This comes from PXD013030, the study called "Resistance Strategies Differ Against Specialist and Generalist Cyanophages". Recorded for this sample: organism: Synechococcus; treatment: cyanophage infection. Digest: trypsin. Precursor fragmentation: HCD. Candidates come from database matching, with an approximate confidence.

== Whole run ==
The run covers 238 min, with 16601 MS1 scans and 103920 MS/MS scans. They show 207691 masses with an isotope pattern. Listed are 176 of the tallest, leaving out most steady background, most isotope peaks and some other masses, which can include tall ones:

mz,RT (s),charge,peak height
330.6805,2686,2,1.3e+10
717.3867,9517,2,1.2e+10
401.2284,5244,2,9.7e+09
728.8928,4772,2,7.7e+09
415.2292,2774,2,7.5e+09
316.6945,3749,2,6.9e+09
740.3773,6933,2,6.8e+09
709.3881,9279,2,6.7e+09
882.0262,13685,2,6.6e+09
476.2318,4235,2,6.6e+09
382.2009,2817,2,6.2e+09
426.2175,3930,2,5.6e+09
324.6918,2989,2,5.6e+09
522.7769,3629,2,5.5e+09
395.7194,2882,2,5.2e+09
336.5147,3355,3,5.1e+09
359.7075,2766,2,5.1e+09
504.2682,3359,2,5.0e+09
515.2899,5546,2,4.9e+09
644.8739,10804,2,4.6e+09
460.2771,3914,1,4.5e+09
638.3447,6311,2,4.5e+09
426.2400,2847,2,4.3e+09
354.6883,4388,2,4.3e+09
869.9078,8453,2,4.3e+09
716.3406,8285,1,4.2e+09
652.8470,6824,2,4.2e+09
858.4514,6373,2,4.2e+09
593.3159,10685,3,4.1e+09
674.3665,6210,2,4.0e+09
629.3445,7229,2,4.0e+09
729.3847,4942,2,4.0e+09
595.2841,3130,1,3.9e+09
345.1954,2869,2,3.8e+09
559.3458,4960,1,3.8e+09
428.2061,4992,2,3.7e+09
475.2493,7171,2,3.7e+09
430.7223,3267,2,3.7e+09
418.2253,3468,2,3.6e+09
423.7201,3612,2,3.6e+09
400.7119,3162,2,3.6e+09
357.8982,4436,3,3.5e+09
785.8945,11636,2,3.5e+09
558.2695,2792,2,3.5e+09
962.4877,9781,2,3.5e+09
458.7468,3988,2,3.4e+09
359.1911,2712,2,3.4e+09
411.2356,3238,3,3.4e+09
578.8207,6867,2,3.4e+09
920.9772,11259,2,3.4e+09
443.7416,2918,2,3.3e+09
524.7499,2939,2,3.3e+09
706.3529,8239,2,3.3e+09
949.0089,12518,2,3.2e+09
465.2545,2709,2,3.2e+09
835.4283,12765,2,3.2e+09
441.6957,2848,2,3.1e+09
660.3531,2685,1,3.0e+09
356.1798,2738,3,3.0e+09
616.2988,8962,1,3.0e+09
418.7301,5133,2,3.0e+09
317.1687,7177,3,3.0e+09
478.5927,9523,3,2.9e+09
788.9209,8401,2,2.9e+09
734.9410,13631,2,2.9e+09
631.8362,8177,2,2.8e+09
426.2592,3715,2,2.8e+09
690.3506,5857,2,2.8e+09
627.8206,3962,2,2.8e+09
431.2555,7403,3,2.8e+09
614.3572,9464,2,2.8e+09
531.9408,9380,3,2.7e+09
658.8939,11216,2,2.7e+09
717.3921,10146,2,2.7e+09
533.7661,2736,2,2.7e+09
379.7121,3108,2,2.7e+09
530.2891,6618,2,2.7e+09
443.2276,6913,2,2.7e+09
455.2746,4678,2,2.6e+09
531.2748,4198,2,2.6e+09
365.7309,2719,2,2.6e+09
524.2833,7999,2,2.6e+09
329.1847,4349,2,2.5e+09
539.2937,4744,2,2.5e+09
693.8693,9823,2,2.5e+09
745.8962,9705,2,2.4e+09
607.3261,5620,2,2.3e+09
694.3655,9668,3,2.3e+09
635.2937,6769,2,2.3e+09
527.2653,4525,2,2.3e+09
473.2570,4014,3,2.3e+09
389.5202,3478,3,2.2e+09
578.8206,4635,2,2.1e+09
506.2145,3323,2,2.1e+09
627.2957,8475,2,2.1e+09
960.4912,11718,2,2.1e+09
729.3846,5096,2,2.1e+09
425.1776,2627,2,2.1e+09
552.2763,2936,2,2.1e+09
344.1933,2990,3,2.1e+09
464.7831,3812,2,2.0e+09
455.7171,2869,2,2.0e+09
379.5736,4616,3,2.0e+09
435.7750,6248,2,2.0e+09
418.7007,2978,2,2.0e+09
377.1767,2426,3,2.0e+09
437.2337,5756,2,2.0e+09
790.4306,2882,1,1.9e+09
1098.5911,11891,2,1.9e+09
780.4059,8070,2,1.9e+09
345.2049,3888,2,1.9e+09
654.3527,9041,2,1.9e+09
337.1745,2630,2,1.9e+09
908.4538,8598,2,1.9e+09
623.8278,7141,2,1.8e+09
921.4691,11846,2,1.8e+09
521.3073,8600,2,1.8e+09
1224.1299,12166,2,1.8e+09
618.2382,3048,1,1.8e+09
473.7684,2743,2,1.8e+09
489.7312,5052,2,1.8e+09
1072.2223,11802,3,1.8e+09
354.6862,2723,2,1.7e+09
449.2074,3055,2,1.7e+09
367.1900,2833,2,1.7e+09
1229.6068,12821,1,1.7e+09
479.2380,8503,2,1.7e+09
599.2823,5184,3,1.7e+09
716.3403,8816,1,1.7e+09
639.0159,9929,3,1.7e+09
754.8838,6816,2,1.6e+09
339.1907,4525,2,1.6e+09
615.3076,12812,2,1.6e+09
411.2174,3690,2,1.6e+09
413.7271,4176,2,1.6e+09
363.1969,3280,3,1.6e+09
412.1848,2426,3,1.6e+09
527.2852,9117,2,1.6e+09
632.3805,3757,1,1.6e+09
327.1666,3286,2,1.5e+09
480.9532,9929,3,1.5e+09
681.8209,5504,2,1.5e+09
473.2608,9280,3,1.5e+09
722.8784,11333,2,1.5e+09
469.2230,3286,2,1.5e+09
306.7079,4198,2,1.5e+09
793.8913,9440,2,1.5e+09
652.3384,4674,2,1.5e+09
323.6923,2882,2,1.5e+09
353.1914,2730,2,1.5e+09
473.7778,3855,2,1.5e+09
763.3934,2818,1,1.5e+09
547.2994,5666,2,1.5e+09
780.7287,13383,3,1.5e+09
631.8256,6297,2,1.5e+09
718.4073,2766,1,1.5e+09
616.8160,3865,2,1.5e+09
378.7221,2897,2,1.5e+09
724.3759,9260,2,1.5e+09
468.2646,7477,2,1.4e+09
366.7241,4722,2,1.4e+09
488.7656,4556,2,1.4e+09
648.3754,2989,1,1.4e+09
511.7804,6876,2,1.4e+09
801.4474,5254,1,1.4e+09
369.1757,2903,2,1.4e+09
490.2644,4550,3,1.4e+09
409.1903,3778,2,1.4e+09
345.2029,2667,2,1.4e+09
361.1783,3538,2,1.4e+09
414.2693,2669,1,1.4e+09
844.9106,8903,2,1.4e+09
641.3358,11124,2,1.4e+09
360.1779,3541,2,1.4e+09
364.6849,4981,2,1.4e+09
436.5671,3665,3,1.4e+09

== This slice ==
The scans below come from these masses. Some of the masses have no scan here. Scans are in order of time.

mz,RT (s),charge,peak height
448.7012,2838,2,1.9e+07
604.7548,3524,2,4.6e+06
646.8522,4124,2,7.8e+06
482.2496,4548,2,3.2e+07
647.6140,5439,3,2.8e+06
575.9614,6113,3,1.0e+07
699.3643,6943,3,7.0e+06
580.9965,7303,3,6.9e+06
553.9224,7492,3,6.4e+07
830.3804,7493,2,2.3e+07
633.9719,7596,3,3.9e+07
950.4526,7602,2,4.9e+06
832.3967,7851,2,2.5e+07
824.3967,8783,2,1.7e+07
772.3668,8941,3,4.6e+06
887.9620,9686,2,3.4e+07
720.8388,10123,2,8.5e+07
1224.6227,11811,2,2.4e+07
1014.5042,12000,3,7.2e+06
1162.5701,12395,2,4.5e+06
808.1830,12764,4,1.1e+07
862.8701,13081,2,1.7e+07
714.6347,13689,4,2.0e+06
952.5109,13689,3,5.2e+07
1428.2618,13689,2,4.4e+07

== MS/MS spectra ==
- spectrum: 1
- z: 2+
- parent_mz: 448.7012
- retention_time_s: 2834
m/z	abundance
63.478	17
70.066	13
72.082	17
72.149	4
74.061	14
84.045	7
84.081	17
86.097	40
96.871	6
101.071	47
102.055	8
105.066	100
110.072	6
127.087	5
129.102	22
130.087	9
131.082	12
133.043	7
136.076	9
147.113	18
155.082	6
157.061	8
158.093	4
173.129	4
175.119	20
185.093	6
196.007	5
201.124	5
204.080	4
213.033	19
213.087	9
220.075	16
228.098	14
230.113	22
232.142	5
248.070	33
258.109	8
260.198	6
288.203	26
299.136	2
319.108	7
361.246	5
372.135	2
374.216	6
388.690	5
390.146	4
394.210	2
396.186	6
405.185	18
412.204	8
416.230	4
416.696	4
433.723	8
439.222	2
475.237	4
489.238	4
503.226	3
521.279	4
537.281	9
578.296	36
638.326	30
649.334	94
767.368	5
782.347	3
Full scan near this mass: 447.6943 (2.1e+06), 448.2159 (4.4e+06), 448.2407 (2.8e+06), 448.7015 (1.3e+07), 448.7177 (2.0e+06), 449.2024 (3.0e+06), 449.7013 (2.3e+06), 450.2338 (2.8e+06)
Labelled peaks:
y1: 147.113
y2: 260.198
y3: 361.246
y4: 521.279
y5: 578.296
y6: 649.334
y7^2+: 405.185
b2: 248.070
b3: 319.108
y1-H2O: 129.102
y1-NH3: 130.087
y7-H2O^2+: 396.186
a2: 220.075
int(AGC(+57.02)T): 390.146
imm T: 74.061
imm K-NH3: 84.081
imm L/I: 86.097
imm C(cam): 133.043
Candidates: {"SC(+57.02)AGC(+57.02)TIK": "99%"}

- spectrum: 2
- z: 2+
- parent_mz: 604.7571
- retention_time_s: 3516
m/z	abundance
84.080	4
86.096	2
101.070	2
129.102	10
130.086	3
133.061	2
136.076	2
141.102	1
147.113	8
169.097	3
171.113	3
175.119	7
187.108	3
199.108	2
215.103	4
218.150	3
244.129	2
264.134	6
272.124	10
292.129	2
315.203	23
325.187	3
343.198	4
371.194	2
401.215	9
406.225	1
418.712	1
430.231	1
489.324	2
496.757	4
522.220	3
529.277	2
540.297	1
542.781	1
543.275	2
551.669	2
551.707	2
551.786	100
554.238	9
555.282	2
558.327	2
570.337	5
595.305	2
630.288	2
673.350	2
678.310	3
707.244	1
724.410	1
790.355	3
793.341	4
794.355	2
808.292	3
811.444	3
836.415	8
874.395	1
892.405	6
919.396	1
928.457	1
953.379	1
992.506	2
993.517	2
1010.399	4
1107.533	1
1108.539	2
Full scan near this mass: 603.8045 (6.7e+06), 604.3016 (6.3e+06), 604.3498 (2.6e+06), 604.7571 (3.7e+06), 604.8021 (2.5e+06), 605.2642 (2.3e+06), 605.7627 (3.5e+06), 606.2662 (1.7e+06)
Labelled peaks:
y1: 175.119
y3: 401.215
y5: 630.288
y6: 793.341
y7: 953.379
y8: 1010.399
b2: 199.108
b7: 808.292
a2: 171.113
imm Y: 136.076
Candidates: {"TPGC(+57.02)YNDPER": "90%"}

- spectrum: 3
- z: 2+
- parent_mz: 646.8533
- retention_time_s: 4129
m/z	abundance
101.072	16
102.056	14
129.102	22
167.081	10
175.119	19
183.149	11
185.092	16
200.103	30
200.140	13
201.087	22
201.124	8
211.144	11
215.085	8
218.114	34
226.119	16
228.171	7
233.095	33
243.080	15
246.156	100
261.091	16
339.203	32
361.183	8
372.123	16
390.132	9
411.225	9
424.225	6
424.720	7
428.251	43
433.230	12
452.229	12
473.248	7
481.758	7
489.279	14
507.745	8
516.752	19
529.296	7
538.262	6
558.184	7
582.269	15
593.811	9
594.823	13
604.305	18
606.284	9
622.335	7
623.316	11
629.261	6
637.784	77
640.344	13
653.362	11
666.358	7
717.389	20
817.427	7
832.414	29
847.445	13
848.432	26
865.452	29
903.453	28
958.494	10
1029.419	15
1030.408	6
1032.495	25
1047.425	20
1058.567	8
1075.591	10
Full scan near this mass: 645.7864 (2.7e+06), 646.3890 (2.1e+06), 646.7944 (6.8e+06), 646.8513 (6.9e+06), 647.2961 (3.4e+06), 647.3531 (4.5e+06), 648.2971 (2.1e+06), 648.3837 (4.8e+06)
Labelled peaks:
y2: 218.114
y4: 428.251
y6: 653.362
b2: 200.103
b6: 640.344
b8: 865.452
b8^2+: 433.230
b9^2+: 481.758
b10: 1075.591
y2-NH3: 201.087
y4-NH3: 411.225
b6-H2O: 622.335
b6-NH3: 623.316
b8-H2O: 847.445
b8-NH3: 848.432
b8-H2O^2+: 424.225
b8-NH3^2+: 424.720
b9-NH3^2+: 473.248
b10-NH3: 1058.567
b10-H2O^2+: 529.296
b11-NH3^2+: 593.811
a1: 101.072
int(QPL): 339.203
int(PSQPQ): 538.262
Candidates: {"QAKPSQPQPLQA": "90%"}
Likely also present: EMEADLDKDAR/2 at m/z 646.80, with y1 175.119, y2 246.156, b2 261.091, y3 361.183, b3 390.132, y4 489.279, y5 604.305, y6 717.389, y7 832.414, y8 903.453, y9 1032.495, b9 1047.425

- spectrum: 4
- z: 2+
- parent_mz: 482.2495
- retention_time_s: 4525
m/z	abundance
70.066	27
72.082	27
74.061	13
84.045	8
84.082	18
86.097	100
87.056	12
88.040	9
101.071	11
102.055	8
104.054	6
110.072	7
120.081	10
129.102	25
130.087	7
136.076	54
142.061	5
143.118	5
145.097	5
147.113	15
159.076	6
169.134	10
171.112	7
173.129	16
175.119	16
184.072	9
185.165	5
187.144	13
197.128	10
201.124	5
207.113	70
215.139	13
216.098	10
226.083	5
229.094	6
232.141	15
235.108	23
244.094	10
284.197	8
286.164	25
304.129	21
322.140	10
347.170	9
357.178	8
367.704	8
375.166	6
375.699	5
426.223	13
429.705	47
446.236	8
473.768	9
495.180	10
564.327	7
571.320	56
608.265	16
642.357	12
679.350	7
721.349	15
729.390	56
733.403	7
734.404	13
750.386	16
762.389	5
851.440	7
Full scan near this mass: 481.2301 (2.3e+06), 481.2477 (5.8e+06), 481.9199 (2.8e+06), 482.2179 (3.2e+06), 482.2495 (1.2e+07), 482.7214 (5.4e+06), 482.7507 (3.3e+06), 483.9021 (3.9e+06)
Labelled peaks:
y1: 175.119
y2: 232.141
y5: 571.320
y5^2+: 286.164
y6: 642.357
y7: 729.390
b2: 235.108
b3: 322.140
b3-H2O: 304.129
b4-H2O: 375.166
a2: 207.113
int(SA): 159.076
imm P: 70.066
imm E-H2O: 84.045
imm L/I: 86.097
imm E: 102.055
imm Y: 136.076
Candidates: {"AYSAPLEGR": "98%"}
Likely also present: NELLC(+57.02)C(+57.02)R/2 at m/z 482.72, with b2 244.094, b3 357.178, y3 495.180, y4 608.265, y5 721.349

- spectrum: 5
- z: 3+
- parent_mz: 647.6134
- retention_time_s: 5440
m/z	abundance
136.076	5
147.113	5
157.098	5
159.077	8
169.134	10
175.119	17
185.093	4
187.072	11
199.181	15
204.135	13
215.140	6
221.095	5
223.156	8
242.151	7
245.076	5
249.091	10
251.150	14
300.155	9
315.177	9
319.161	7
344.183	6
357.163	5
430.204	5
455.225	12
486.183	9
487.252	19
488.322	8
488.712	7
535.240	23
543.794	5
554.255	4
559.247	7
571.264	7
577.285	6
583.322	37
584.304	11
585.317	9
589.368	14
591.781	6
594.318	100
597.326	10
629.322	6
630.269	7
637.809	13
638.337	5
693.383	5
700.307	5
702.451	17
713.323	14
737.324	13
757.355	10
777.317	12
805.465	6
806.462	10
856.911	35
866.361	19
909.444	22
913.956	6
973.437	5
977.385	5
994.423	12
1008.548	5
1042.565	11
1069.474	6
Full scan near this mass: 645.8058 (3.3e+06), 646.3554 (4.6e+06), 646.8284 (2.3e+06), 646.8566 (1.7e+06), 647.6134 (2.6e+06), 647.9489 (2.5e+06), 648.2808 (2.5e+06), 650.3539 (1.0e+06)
Labelled peaks: none
Candidates: unknown

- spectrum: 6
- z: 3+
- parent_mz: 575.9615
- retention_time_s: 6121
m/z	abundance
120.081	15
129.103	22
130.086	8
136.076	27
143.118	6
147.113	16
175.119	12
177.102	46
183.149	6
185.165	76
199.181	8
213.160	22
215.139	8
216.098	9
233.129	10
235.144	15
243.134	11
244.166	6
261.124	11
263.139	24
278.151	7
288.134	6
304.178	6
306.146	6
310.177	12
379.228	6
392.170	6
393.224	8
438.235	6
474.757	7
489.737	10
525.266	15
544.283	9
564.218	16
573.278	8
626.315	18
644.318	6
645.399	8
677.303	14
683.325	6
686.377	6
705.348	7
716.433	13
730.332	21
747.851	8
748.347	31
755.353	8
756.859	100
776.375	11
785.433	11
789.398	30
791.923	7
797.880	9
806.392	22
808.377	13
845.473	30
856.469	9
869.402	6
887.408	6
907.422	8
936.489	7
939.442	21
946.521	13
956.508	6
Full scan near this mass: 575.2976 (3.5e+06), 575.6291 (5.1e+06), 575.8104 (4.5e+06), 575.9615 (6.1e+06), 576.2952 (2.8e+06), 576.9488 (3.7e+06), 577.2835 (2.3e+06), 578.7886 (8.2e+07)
Labelled peaks:
y1: 175.119
y3: 392.170
y5: 564.218
y6: 677.303
y7: 776.375
y8: 939.442
b6: 686.377
b7: 785.433
b7^2+: 393.224
b8^2+: 474.757
a2: 199.181
imm Y: 136.076
Candidates: {"LLGHQHVYVLGDC(+57.02)GR selected as M+2": "90%"}

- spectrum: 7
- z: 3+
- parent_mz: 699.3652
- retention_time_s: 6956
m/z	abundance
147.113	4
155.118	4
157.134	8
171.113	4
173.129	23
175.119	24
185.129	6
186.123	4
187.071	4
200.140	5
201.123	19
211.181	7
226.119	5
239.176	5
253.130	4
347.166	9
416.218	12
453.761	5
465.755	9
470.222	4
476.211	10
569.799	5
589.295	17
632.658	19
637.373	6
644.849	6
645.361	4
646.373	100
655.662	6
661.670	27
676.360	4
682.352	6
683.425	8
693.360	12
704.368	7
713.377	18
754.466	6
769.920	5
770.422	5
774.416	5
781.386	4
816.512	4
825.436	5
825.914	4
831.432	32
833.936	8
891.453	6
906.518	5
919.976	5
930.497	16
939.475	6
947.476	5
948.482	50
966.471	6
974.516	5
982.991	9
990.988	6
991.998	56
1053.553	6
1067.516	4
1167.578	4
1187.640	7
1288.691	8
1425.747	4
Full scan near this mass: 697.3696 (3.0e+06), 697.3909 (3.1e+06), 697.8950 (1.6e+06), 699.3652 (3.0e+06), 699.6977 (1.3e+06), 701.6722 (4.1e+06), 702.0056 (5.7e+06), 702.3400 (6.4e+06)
Labelled peaks:
y1: 175.119
y3: 347.166
y4: 476.211
y5: 589.295
y6: 774.416
y7: 831.432
y7^2+: 416.218
y8: 930.497
y8^2+: 465.755
y11: 1187.640
y12: 1288.691
y12^2+: 644.849
y13: 1425.747
y13^2+: 713.377
y14^2+: 769.920
y16^2+: 891.453
y17^2+: 919.976
y18^2+: 948.482
y18^3+: 632.658
y19^2+: 991.998
y19^3+: 661.670
b2: 201.123
b10: 966.471
b11: 1067.516
y13-H2O^2+: 704.368
y15-NH3^2+: 825.436
y18-H2O^2+: 939.475
y19-H2O^2+: 982.991
a2: 173.129
precursor-H2O^3+: 693.360
int(EG): 187.071
y14^2+ iso1: 770.422
Candidates: {"LSGGDQLHTGTVVGK(+57.02)LEGDR": "90%"}

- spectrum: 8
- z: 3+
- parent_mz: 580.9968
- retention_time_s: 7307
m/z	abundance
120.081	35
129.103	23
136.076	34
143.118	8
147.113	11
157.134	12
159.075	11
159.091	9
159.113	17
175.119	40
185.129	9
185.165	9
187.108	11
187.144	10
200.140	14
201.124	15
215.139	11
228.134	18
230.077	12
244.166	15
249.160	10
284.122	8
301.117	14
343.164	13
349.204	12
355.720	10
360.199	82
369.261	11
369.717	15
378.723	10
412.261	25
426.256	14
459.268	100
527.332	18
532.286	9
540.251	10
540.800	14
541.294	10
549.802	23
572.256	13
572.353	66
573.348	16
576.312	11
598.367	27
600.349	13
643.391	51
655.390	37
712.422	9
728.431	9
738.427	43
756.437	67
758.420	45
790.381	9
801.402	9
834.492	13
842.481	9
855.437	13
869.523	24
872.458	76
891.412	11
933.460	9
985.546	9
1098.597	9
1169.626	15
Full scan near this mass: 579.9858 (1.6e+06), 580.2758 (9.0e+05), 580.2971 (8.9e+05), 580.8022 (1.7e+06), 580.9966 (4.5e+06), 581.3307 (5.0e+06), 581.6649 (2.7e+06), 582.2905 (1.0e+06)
Labelled peaks:
y1: 175.119
y3: 360.199
y4: 459.268
y5: 572.353
y6: 643.391
y7: 758.420
y8: 872.458
y9: 985.546
b3: 369.261
b5: 527.332
b6: 598.367
b7: 655.390
b8: 756.437
b8^2+: 378.723
b9: 869.523
b11: 1098.597
b11^2+: 549.802
b12: 1169.626
y8-NH3: 855.437
b2-NH3^2+: 120.081
b8-H2O: 738.427
b8-H2O^2+: 369.717
b9-H2O^2+: 426.256
b11-H2O^2+: 540.800
b12-H2O^2+: 576.312
int(AL-CO): 157.134
int(GT): 159.075
int(AL): 185.129
int(TL-CO): 187.144
int(LN-CO): 200.140
int(TL): 215.139
int(LN): 228.134
int(ND): 230.077
int(NDA): 301.117
int(LND): 343.164
Candidates: {"RVIGTAGTLNDALVGQR": "99%"}

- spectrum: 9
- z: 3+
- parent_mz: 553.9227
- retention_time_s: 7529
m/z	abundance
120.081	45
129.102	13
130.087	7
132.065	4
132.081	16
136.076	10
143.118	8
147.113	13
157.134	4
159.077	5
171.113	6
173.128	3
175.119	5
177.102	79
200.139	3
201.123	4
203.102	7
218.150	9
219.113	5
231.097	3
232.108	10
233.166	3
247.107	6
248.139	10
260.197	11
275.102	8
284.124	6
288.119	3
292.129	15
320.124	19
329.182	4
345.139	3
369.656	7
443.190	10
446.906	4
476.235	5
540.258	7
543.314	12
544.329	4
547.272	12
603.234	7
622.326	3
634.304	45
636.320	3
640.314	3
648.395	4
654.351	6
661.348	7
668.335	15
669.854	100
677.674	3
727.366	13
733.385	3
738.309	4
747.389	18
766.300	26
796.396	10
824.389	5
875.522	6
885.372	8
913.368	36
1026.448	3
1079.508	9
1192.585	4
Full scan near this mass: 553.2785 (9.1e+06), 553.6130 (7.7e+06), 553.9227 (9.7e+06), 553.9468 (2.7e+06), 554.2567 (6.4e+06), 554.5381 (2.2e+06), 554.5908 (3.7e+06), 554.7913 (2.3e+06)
Labelled peaks:
y1: 147.113
y2: 218.150
y4: 476.235
y5: 547.272
y6: 634.304
y7: 747.389
b5: 603.234
b6: 766.300
b7: 913.368
b8: 1026.448
y1-H2O: 129.102
y1-NH3: 130.087
y2-H2O: 200.139
y2-NH3: 201.123
y3-H2O: 329.182
a6: 738.309
a7: 885.372
int(SAE): 288.119
imm F: 120.081
imm Y: 136.076
Candidates: {"DTDRDYFLSAEEAK": "99%"}

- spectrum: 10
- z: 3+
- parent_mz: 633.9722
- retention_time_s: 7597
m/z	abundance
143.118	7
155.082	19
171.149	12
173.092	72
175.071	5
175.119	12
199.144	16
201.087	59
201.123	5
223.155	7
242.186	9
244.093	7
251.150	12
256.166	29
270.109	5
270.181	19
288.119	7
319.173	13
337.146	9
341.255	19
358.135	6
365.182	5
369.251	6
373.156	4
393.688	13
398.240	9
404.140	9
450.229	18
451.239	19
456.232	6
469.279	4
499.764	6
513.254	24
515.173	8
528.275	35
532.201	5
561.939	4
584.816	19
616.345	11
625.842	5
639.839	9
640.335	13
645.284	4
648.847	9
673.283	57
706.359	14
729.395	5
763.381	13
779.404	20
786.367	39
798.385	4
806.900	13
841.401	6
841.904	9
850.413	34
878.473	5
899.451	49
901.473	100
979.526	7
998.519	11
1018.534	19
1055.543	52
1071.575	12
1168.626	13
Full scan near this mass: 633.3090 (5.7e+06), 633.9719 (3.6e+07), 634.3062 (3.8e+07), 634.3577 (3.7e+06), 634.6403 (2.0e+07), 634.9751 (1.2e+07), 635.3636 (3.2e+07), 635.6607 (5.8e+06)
Labelled peaks:
y1: 175.119
y3: 319.173
y4: 456.232
y5: 513.254
y6: 673.283
y6^2+: 337.146
y7: 786.367
y7^2+: 393.688
y8: 899.451
y8^2+: 450.229
y9: 998.519
y9^2+: 499.764
y10: 1055.543
y10^2+: 528.275
y11: 1168.626
y11^2+: 584.816
y12^2+: 648.847
y13^2+: 706.359
y14^2+: 763.381
y15^2+: 806.900
y16^2+: 850.413
b2: 201.087
b3: 288.119
y12-H2O^2+: 639.839
y12-NH3^2+: 640.335
y15-NH3^2+: 798.385
y16-H2O^2+: 841.401
y16-NH3^2+: 841.904
b3-H2O: 270.109
a2: 173.092
int(SS): 175.071
int(DQ): 244.093
int(LGV): 270.181
int(NDQ): 358.135
int(QLGV): 398.240
int(SSND): 404.140
Candidates: {"AESSNDQLGVLIC(+57.02)GHGSR": "99%"}

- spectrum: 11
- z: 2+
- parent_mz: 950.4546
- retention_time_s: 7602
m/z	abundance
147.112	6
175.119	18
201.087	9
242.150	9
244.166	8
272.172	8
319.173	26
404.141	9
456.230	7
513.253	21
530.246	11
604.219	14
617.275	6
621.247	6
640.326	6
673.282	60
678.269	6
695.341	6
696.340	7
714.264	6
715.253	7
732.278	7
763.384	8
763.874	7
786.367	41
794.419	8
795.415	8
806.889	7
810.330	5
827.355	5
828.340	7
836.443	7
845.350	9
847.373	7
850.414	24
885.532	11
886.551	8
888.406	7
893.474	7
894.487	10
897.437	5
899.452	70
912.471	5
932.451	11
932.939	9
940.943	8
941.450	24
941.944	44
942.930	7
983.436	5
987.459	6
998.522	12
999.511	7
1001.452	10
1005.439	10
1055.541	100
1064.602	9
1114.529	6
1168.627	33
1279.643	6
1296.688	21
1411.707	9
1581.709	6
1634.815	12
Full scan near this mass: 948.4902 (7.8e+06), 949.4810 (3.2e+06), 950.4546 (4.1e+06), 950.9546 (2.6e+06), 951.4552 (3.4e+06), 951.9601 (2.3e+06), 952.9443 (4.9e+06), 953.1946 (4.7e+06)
The same neutral mass as scan 10, at another charge and at about the same time. Shared peaks include that scan's y7, y8, y9, y10, y11, y14^2+, y15^2+ and y16^2+.
Labelled peaks:
y1: 175.119
y3: 319.173
y4: 456.230
y5: 513.253
y6: 673.282
y7: 786.367
y8: 899.452
y9: 998.522
y10: 1055.541
y11: 1168.627
y12: 1296.688
y13: 1411.707
y14^2+: 763.384
y15^2+: 806.889
y16^2+: 850.414
b2: 201.087
b6: 604.219
b7: 732.278
b8: 845.350
b10: 1001.452
b11: 1114.529
b15: 1581.709
y12-NH3: 1279.643
y12-NH3^2+: 640.326
b7-H2O: 714.264
b7-NH3: 715.253
b8-H2O: 827.355
b8-NH3: 828.340
b10-H2O: 983.436
precursor-H2O^2+: 941.450
precursor-NH3^2+: 941.944
int(QL): 242.150
int(SSND): 404.141
Candidates: {"AESSNDQLGVLIC(+57.02)GHGSR": "99%"}

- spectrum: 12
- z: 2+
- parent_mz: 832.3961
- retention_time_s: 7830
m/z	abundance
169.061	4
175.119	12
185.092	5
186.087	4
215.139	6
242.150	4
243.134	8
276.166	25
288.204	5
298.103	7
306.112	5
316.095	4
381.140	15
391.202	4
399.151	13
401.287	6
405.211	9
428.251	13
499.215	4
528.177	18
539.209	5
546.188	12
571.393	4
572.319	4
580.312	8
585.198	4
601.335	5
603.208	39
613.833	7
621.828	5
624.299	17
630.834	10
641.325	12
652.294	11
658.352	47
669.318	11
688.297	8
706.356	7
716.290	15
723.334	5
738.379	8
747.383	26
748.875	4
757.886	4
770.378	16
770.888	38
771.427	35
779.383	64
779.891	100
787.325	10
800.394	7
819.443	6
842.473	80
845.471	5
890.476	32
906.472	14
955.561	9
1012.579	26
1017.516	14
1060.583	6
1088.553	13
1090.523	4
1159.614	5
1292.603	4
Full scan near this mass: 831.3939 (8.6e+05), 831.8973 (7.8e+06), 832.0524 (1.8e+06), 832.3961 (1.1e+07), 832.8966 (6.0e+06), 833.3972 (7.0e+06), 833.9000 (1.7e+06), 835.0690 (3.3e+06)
Labelled peaks:
y1: 175.119
y2: 288.204
y3: 401.287
y5: 571.393
y7: 845.471
y9: 1017.516
y10: 1088.553
y12: 1292.603
b2: 243.134
a2: 215.139
precursor-CH4SO^2+: 800.394
Candidates: {"LEEGM(+15.99)AGDNC(+57.02)GLLLR": "90%"}

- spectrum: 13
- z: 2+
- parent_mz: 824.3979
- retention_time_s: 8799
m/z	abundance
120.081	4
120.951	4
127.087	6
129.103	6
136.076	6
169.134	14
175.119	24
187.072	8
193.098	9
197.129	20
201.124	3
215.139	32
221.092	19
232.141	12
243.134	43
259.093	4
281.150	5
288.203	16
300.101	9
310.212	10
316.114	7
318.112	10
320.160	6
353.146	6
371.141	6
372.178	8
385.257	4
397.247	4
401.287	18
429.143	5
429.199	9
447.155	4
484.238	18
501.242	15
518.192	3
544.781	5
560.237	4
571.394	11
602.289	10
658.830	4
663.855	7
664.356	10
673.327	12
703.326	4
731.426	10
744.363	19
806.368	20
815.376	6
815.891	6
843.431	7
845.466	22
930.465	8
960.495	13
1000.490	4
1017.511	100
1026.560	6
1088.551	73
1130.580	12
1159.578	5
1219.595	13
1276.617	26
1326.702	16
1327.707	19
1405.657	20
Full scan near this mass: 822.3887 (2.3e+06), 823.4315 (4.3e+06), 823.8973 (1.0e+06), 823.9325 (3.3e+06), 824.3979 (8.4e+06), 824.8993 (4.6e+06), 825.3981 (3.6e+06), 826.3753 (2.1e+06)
Compared with scan 12, this peptide measures about 16.00 Da lighter. Recurring here: scan 12's b2, y1, y2, y3, y5, y7, y9 and y10. Shifted by that mass: scan 12's y12 to 1276.617.
Labelled peaks:
y1: 175.119
y2: 288.203
y3: 401.287
y5: 571.394
y6: 731.426
y7: 845.466
y8: 960.495
y9: 1017.511
y10: 1088.551
y10^2+: 544.781
y11: 1219.595
y12: 1276.617
y13: 1405.657
y13^2+: 703.326
b2: 243.134
b3: 372.178
b4: 429.199
b5: 560.237
y9-NH3: 1000.490
a2: 215.139
int(EG): 187.072
int(EE): 259.093
int(EGM-H2O): 300.101
int(EEG): 316.114
int(EGM): 318.112
int(EEGM): 447.155
Candidates: {"LEEGMAGDNC(+57.02)GLLLR": "99%"}

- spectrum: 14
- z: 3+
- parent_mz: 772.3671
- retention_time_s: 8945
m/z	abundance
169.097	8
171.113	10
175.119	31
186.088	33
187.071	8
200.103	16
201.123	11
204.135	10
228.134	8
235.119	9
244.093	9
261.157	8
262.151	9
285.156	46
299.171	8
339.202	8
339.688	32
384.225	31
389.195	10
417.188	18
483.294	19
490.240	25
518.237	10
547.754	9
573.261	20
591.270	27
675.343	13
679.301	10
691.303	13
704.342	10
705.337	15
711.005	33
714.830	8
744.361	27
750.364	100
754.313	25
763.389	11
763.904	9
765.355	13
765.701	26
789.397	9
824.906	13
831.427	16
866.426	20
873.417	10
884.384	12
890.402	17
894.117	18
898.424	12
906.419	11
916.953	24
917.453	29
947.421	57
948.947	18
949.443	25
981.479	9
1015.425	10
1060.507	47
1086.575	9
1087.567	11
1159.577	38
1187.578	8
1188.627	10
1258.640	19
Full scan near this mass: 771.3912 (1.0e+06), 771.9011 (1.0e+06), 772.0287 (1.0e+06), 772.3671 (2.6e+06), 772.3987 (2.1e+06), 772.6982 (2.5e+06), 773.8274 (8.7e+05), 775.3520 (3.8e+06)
Labelled peaks:
y1: 175.119
y2: 262.151
y5^2+: 339.688
y7^2+: 490.240
y8^2+: 547.754
y11^2+: 704.342
y13^2+: 789.397
y14^2+: 824.906
b4-H2O: 417.188
b5-H2O: 518.237
Candidates: {"Q(+0.98)APHTMAAVIAEDWDRPYSR": "80%", "QAPHTMAAVIAEDWDRPYSR selected as M+1": "5%"}
Deamidation and a 13C precursor both add about 1 Da.

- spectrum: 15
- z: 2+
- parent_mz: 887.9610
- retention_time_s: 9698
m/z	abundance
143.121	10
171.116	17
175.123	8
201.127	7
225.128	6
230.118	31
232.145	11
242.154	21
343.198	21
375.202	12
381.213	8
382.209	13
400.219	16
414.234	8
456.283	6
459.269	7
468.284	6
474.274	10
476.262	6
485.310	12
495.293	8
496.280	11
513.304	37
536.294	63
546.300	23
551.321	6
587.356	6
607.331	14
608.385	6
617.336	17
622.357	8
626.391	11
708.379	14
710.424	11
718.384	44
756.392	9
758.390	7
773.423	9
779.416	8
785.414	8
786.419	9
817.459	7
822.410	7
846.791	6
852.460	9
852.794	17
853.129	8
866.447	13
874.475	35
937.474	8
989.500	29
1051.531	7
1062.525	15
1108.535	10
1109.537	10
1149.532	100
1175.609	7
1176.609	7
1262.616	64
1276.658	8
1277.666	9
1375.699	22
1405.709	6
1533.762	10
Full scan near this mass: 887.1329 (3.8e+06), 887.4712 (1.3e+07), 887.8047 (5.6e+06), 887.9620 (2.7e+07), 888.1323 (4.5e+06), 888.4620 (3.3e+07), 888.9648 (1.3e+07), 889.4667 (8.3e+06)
Labelled peaks:
y4: 459.269
y5: 546.300
y6: 617.336
y7: 718.384
y8: 817.459
y9: 874.475
y10: 989.500
y11: 1149.532
y12: 1262.616
y13: 1375.699
b4: 400.219
b5: 513.304
b6: 626.391
b7: 786.419
b4-H2O: 382.209
b5-H2O: 495.293
b5-NH3: 496.280
a5: 485.310
int(TQL): 343.198
int(TQLI): 456.283
Candidates: {"AVTQLIC(+57.02)DGVTASNLGR": "99%"}

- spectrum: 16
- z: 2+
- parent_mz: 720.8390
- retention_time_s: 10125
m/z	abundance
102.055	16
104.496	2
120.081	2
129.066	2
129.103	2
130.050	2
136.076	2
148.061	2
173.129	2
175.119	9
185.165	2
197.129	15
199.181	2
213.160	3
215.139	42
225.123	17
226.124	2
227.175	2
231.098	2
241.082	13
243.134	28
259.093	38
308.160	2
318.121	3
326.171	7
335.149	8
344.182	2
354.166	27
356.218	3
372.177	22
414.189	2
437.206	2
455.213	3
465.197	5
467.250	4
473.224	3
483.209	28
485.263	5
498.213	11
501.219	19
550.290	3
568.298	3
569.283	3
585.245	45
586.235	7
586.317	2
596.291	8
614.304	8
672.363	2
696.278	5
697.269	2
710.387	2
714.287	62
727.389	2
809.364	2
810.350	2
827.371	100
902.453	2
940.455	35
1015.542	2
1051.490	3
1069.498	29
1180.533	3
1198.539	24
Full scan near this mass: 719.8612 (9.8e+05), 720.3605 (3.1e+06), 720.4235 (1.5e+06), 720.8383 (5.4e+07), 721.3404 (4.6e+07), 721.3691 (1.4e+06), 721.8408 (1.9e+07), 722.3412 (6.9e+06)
Labelled peaks:
y1: 175.119
y2: 335.149
y3: 498.213
y4: 585.245
y5: 714.287
y6: 827.371
y6^2+: 414.189
y7: 940.455
y8: 1069.498
y9: 1198.539
b2: 243.134
b3: 372.177
b4: 501.219
b5: 614.304
b6: 727.389
y2-NH3: 318.121
y5-H2O: 696.278
y6-H2O: 809.364
y6-NH3: 810.350
y8-H2O: 1051.490
y9-H2O: 1180.533
b2-H2O: 225.123
b3-H2O: 354.166
b4-H2O: 483.209
b5-H2O: 596.291
a1: 102.055
a2: 215.139
a3: 344.182
a4: 473.224
int(IL-CO): 199.181
int(IL): 227.175
int(EE-CO): 231.098
int(EE-H2O): 241.082
int(EE): 259.093
int(EIL): 356.218
int(LEEI): 485.263
imm Y: 136.076
b2-H2O iso1: 226.124
Candidates: {"ELEEILESYC(+57.02)R": "99%"}

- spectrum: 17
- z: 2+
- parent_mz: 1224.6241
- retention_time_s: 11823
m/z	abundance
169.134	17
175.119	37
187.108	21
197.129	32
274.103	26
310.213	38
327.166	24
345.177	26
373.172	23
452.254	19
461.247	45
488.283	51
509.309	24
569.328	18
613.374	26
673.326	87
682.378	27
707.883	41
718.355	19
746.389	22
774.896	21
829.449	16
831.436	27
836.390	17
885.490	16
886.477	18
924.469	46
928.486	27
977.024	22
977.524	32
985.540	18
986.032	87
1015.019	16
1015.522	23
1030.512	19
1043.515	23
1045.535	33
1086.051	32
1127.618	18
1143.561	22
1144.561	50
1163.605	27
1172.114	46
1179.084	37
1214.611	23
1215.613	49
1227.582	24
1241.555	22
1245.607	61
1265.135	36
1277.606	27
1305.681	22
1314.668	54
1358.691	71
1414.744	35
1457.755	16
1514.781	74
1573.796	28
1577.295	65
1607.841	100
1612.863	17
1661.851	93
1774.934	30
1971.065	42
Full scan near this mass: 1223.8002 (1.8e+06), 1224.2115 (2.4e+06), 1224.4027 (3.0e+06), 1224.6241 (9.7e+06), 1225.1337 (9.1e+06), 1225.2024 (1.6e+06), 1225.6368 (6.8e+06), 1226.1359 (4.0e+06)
Labelled peaks:
y1: 175.119
y6: 746.389
y9: 1045.535
y11: 1305.681
y14: 1661.851
y14^2+: 831.436
b10: 1143.561
precursor-H2O^2+: 1215.613
Candidates: {"ETGEIKEQEVFIGELPLMTER": "90%"}

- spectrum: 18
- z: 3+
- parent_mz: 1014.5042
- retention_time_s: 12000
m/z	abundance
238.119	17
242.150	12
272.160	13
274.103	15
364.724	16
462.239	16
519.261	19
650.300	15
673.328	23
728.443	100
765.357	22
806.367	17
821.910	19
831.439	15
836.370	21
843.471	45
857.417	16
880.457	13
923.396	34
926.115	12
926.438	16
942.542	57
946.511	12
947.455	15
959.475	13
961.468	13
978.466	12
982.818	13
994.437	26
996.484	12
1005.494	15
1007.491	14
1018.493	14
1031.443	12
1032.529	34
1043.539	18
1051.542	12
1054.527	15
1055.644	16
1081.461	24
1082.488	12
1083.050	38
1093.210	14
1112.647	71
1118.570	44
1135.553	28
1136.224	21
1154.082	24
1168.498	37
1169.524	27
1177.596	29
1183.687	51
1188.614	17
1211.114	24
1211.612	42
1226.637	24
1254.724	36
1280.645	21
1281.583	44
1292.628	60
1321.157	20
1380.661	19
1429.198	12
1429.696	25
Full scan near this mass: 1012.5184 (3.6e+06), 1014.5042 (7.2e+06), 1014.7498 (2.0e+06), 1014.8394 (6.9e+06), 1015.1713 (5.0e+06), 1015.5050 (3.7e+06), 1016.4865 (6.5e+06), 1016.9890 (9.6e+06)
Labelled peaks:
y6: 728.443
y6^2+: 364.724
y7: 843.471
y8: 942.542
y10: 1112.647
y11: 1183.687
y12: 1254.724
y17^2+: 946.511
y19^2+: 1032.529
y20^2+: 1083.050
y21^2+: 1118.570
y22^2+: 1154.082
y23^2+: 1211.114
y24^2+: 1292.628
y25^2+: 1321.157
y27^2+: 1429.198
b3: 272.160
b8: 806.367
b10: 978.466
int(AGI): 242.150
int(SEG): 274.103
y23^2+ iso1: 1211.612
y27^2+ iso1: 1429.696
Candidates: {"AISEGYNAATGDYVDM(+15.99)LAAGIVDPAK(+57.02)VTR": "70%"}

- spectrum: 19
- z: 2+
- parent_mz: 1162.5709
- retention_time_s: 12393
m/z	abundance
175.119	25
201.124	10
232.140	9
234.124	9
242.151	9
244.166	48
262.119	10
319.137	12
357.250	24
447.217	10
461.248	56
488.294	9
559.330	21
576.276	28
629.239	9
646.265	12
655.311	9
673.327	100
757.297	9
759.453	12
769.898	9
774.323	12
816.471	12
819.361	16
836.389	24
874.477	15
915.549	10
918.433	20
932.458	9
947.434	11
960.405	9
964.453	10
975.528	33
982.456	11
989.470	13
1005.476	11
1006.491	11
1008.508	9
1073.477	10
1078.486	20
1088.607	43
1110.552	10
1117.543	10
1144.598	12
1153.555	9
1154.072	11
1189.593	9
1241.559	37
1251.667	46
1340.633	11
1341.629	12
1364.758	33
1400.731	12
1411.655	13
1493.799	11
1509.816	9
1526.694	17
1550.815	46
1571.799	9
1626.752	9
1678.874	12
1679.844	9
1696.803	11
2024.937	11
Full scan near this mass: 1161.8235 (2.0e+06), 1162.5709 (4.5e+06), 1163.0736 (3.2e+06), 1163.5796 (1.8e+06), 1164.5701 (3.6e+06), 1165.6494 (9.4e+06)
Labelled peaks:
y2: 244.166
y3: 357.250
y4: 488.294
y5: 559.330
y7: 759.453
y8: 874.477
y9: 975.528
y10: 1088.607
y11: 1251.667
y12: 1364.758
y13: 1493.799
y14: 1550.815
y15: 1678.874
b2: 201.124
b6: 646.265
b7: 774.323
b9: 960.405
b10: 1073.477
b6-NH3: 629.239
b7-NH3: 757.297
precursor-H2O^2+: 1153.555
precursor-NH3^2+: 1154.072
Candidates: {"LSTDNDQGELYLTDTVAMLPK": "99%"}

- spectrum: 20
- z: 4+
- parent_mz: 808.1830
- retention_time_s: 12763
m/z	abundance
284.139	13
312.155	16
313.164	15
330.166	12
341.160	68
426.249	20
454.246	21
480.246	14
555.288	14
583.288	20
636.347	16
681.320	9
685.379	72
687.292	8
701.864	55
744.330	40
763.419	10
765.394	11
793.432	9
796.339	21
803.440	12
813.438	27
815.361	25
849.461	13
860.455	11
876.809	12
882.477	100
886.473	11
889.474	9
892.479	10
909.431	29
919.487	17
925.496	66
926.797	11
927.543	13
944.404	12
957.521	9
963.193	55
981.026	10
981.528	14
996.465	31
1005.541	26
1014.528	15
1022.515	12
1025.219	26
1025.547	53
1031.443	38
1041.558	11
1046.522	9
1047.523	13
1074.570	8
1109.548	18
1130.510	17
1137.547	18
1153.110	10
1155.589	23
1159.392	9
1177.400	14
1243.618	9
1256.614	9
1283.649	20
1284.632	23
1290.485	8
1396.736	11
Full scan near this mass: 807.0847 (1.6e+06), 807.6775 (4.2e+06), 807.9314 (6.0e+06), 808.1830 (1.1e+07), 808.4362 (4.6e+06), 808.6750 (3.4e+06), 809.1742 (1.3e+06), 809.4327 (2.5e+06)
Labelled peaks:
y5: 685.379
y6: 813.438
y8: 1041.558
y9: 1155.589
y10: 1283.649
y11: 1396.736
y17^2+: 1005.541
y23^3+: 882.477
y24^3+: 925.496
y25^3+: 963.193
y26^3+: 1025.219
b3: 341.160
b4: 454.246
b5: 583.288
b7: 793.432
a3: 313.164
a4: 426.249
int(PW): 284.139
int(PLRGPN(+0.98)): 636.347
y26^3+ iso1: 1025.547
Candidates: {"GPWLEPLRGPN(+0.98)GLSLDKLQNDIQPWQVR selected as M+2": "85%"}

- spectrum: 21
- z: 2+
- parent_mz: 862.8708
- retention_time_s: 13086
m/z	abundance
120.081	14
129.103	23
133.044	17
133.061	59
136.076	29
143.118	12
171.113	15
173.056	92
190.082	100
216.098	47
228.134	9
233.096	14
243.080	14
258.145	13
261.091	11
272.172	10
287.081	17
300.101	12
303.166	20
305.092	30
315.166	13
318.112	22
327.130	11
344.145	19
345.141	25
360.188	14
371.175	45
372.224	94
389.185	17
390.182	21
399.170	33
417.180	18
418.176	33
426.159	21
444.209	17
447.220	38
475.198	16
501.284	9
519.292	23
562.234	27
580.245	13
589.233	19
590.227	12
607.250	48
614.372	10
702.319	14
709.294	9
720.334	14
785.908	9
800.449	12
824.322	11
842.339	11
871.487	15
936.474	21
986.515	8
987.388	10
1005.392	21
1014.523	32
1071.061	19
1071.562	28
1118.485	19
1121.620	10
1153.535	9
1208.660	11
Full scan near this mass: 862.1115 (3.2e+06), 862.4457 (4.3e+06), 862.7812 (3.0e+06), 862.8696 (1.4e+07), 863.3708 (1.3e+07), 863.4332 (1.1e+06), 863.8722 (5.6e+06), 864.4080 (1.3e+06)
Labelled peaks:
y1: 133.061
y2: 190.082
y3: 303.166
y4: 360.188
y5: 447.220
y6: 607.250
y7: 720.334
b2: 261.091
b3: 318.112
b4: 417.180
b5: 580.245
b7: 842.339
b9: 1118.485
y2-NH3: 173.056
y6-NH3: 590.227
y7-H2O: 702.319
b2-H2O: 243.080
b3-H2O: 300.101
b4-H2O: 399.170
b5-H2O: 562.234
b7-H2O: 824.322
b8-H2O: 987.388
a2: 233.096
a4: 389.185
int(GL-CO): 143.118
int(GL): 171.113
int(GLG): 228.134
int(SGL): 258.145
int(C(+57.02)SG-H2O): 287.081
int(C(+57.02)SG): 305.092
int(SGLG): 315.166
int(IC(+57.02)SG): 418.176
int(YFDY): 589.233
imm F: 120.081
imm C(cam): 133.044
imm Y: 136.076
Candidates: {"EMGVYFDYIC(+57.02)SGLGN": "99%"}

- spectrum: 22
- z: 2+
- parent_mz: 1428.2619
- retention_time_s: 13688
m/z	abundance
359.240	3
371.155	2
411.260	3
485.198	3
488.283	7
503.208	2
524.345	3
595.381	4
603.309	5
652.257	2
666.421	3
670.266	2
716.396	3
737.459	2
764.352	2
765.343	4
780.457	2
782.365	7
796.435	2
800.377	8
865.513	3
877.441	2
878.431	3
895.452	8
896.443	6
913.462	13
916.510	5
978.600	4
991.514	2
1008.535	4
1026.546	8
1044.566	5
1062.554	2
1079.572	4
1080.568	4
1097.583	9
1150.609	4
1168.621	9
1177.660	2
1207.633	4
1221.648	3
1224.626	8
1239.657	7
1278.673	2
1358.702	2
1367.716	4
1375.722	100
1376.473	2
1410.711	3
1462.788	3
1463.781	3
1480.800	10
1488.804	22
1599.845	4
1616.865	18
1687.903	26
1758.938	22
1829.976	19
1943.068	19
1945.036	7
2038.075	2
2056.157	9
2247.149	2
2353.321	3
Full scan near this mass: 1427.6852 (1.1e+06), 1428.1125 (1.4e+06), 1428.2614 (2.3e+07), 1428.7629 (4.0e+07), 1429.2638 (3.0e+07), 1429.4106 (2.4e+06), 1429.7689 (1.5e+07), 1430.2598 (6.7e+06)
Labelled peaks:
y3: 359.240
y4: 488.283
y5: 603.309
y6: 716.396
y8: 916.510
y9: 1044.566
y10: 1207.633
y11: 1278.673
y12: 1375.722
y13: 1488.804
y14: 1616.865
y15: 1687.903
y16: 1758.938
y17: 1829.976
y18: 1943.068
y19: 2056.157
y22: 2353.321
b5: 503.208
b8: 800.377
b9: 913.462
b10: 1026.546
b11: 1097.583
b12: 1168.621
b13: 1239.657
b14: 1367.716
b15: 1480.800
y12-NH3: 1358.702
y14-NH3: 1599.845
b4-H2O: 371.155
b5-H2O: 485.198
b7-NH3: 670.266
b8-H2O: 782.365
b9-H2O: 895.452
b9-NH3: 896.443
b10-H2O: 1008.535
b11-H2O: 1079.572
b12-H2O: 1150.609
b13-H2O: 1221.648
b15-H2O: 1462.788
b15-NH3: 1463.781
int(PSLI): 411.260
int(PSLIL): 524.345
int(PSLILA): 595.381
b11-H2O iso1: 1080.568
Candidates: {"DATTNPSLILAAAQIPAYQSLIDEALR": "99%"}

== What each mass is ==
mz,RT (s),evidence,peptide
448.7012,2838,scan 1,SC(+57.02)AGC(+57.02)TIK
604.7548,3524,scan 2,TPGC(+57.02)YNDPER
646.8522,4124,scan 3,QAKPSQPQPLQA
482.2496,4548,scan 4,AYSAPLEGR
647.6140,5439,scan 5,unlabelled
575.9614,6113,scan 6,LLGHQHVYVLGDC(+57.02)GR selected as M+2
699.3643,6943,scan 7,LSGGDQLHTGTVVGK(+57.02)LEGDR
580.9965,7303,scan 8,RVIGTAGTLNDALVGQR
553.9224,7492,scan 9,DTDRDYFLSAEEAK
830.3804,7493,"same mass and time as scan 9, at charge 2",DTDRDYFLSAEEAK
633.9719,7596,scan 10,AESSNDQLGVLIC(+57.02)GHGSR
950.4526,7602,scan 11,AESSNDQLGVLIC(+57.02)GHGSR
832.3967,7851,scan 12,LEEGM(+15.99)AGDNC(+57.02)GLLLR
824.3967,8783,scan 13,LEEGMAGDNC(+57.02)GLLLR
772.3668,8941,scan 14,Q(+0.98)APHTMAAVIAEDWDRPYSR (uncertain)
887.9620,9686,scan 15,AVTQLIC(+57.02)DGVTASNLGR
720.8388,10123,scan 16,ELEEILESYC(+57.02)R
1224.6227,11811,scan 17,ETGEIKEQEVFIGELPLMTER
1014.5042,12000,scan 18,AISEGYNAATGDYVDM(+15.99)LAAGIVDPAK(+57.02)VTR (uncertain)
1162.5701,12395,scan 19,LSTDNDQGELYLTDTVAMLPK
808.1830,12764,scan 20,GPWLEPLRGPN(+0.98)GLSLDKLQNDIQPWQVR selected as M+2
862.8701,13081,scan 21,EMGVYFDYIC(+57.02)SGLGN
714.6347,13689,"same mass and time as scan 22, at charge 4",DATTNPSLILAAAQIPAYQSLIDEALR
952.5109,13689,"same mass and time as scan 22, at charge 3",DATTNPSLILAAAQIPAYQSLIDEALR
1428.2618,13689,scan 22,DATTNPSLILAAAQIPAYQSLIDEALR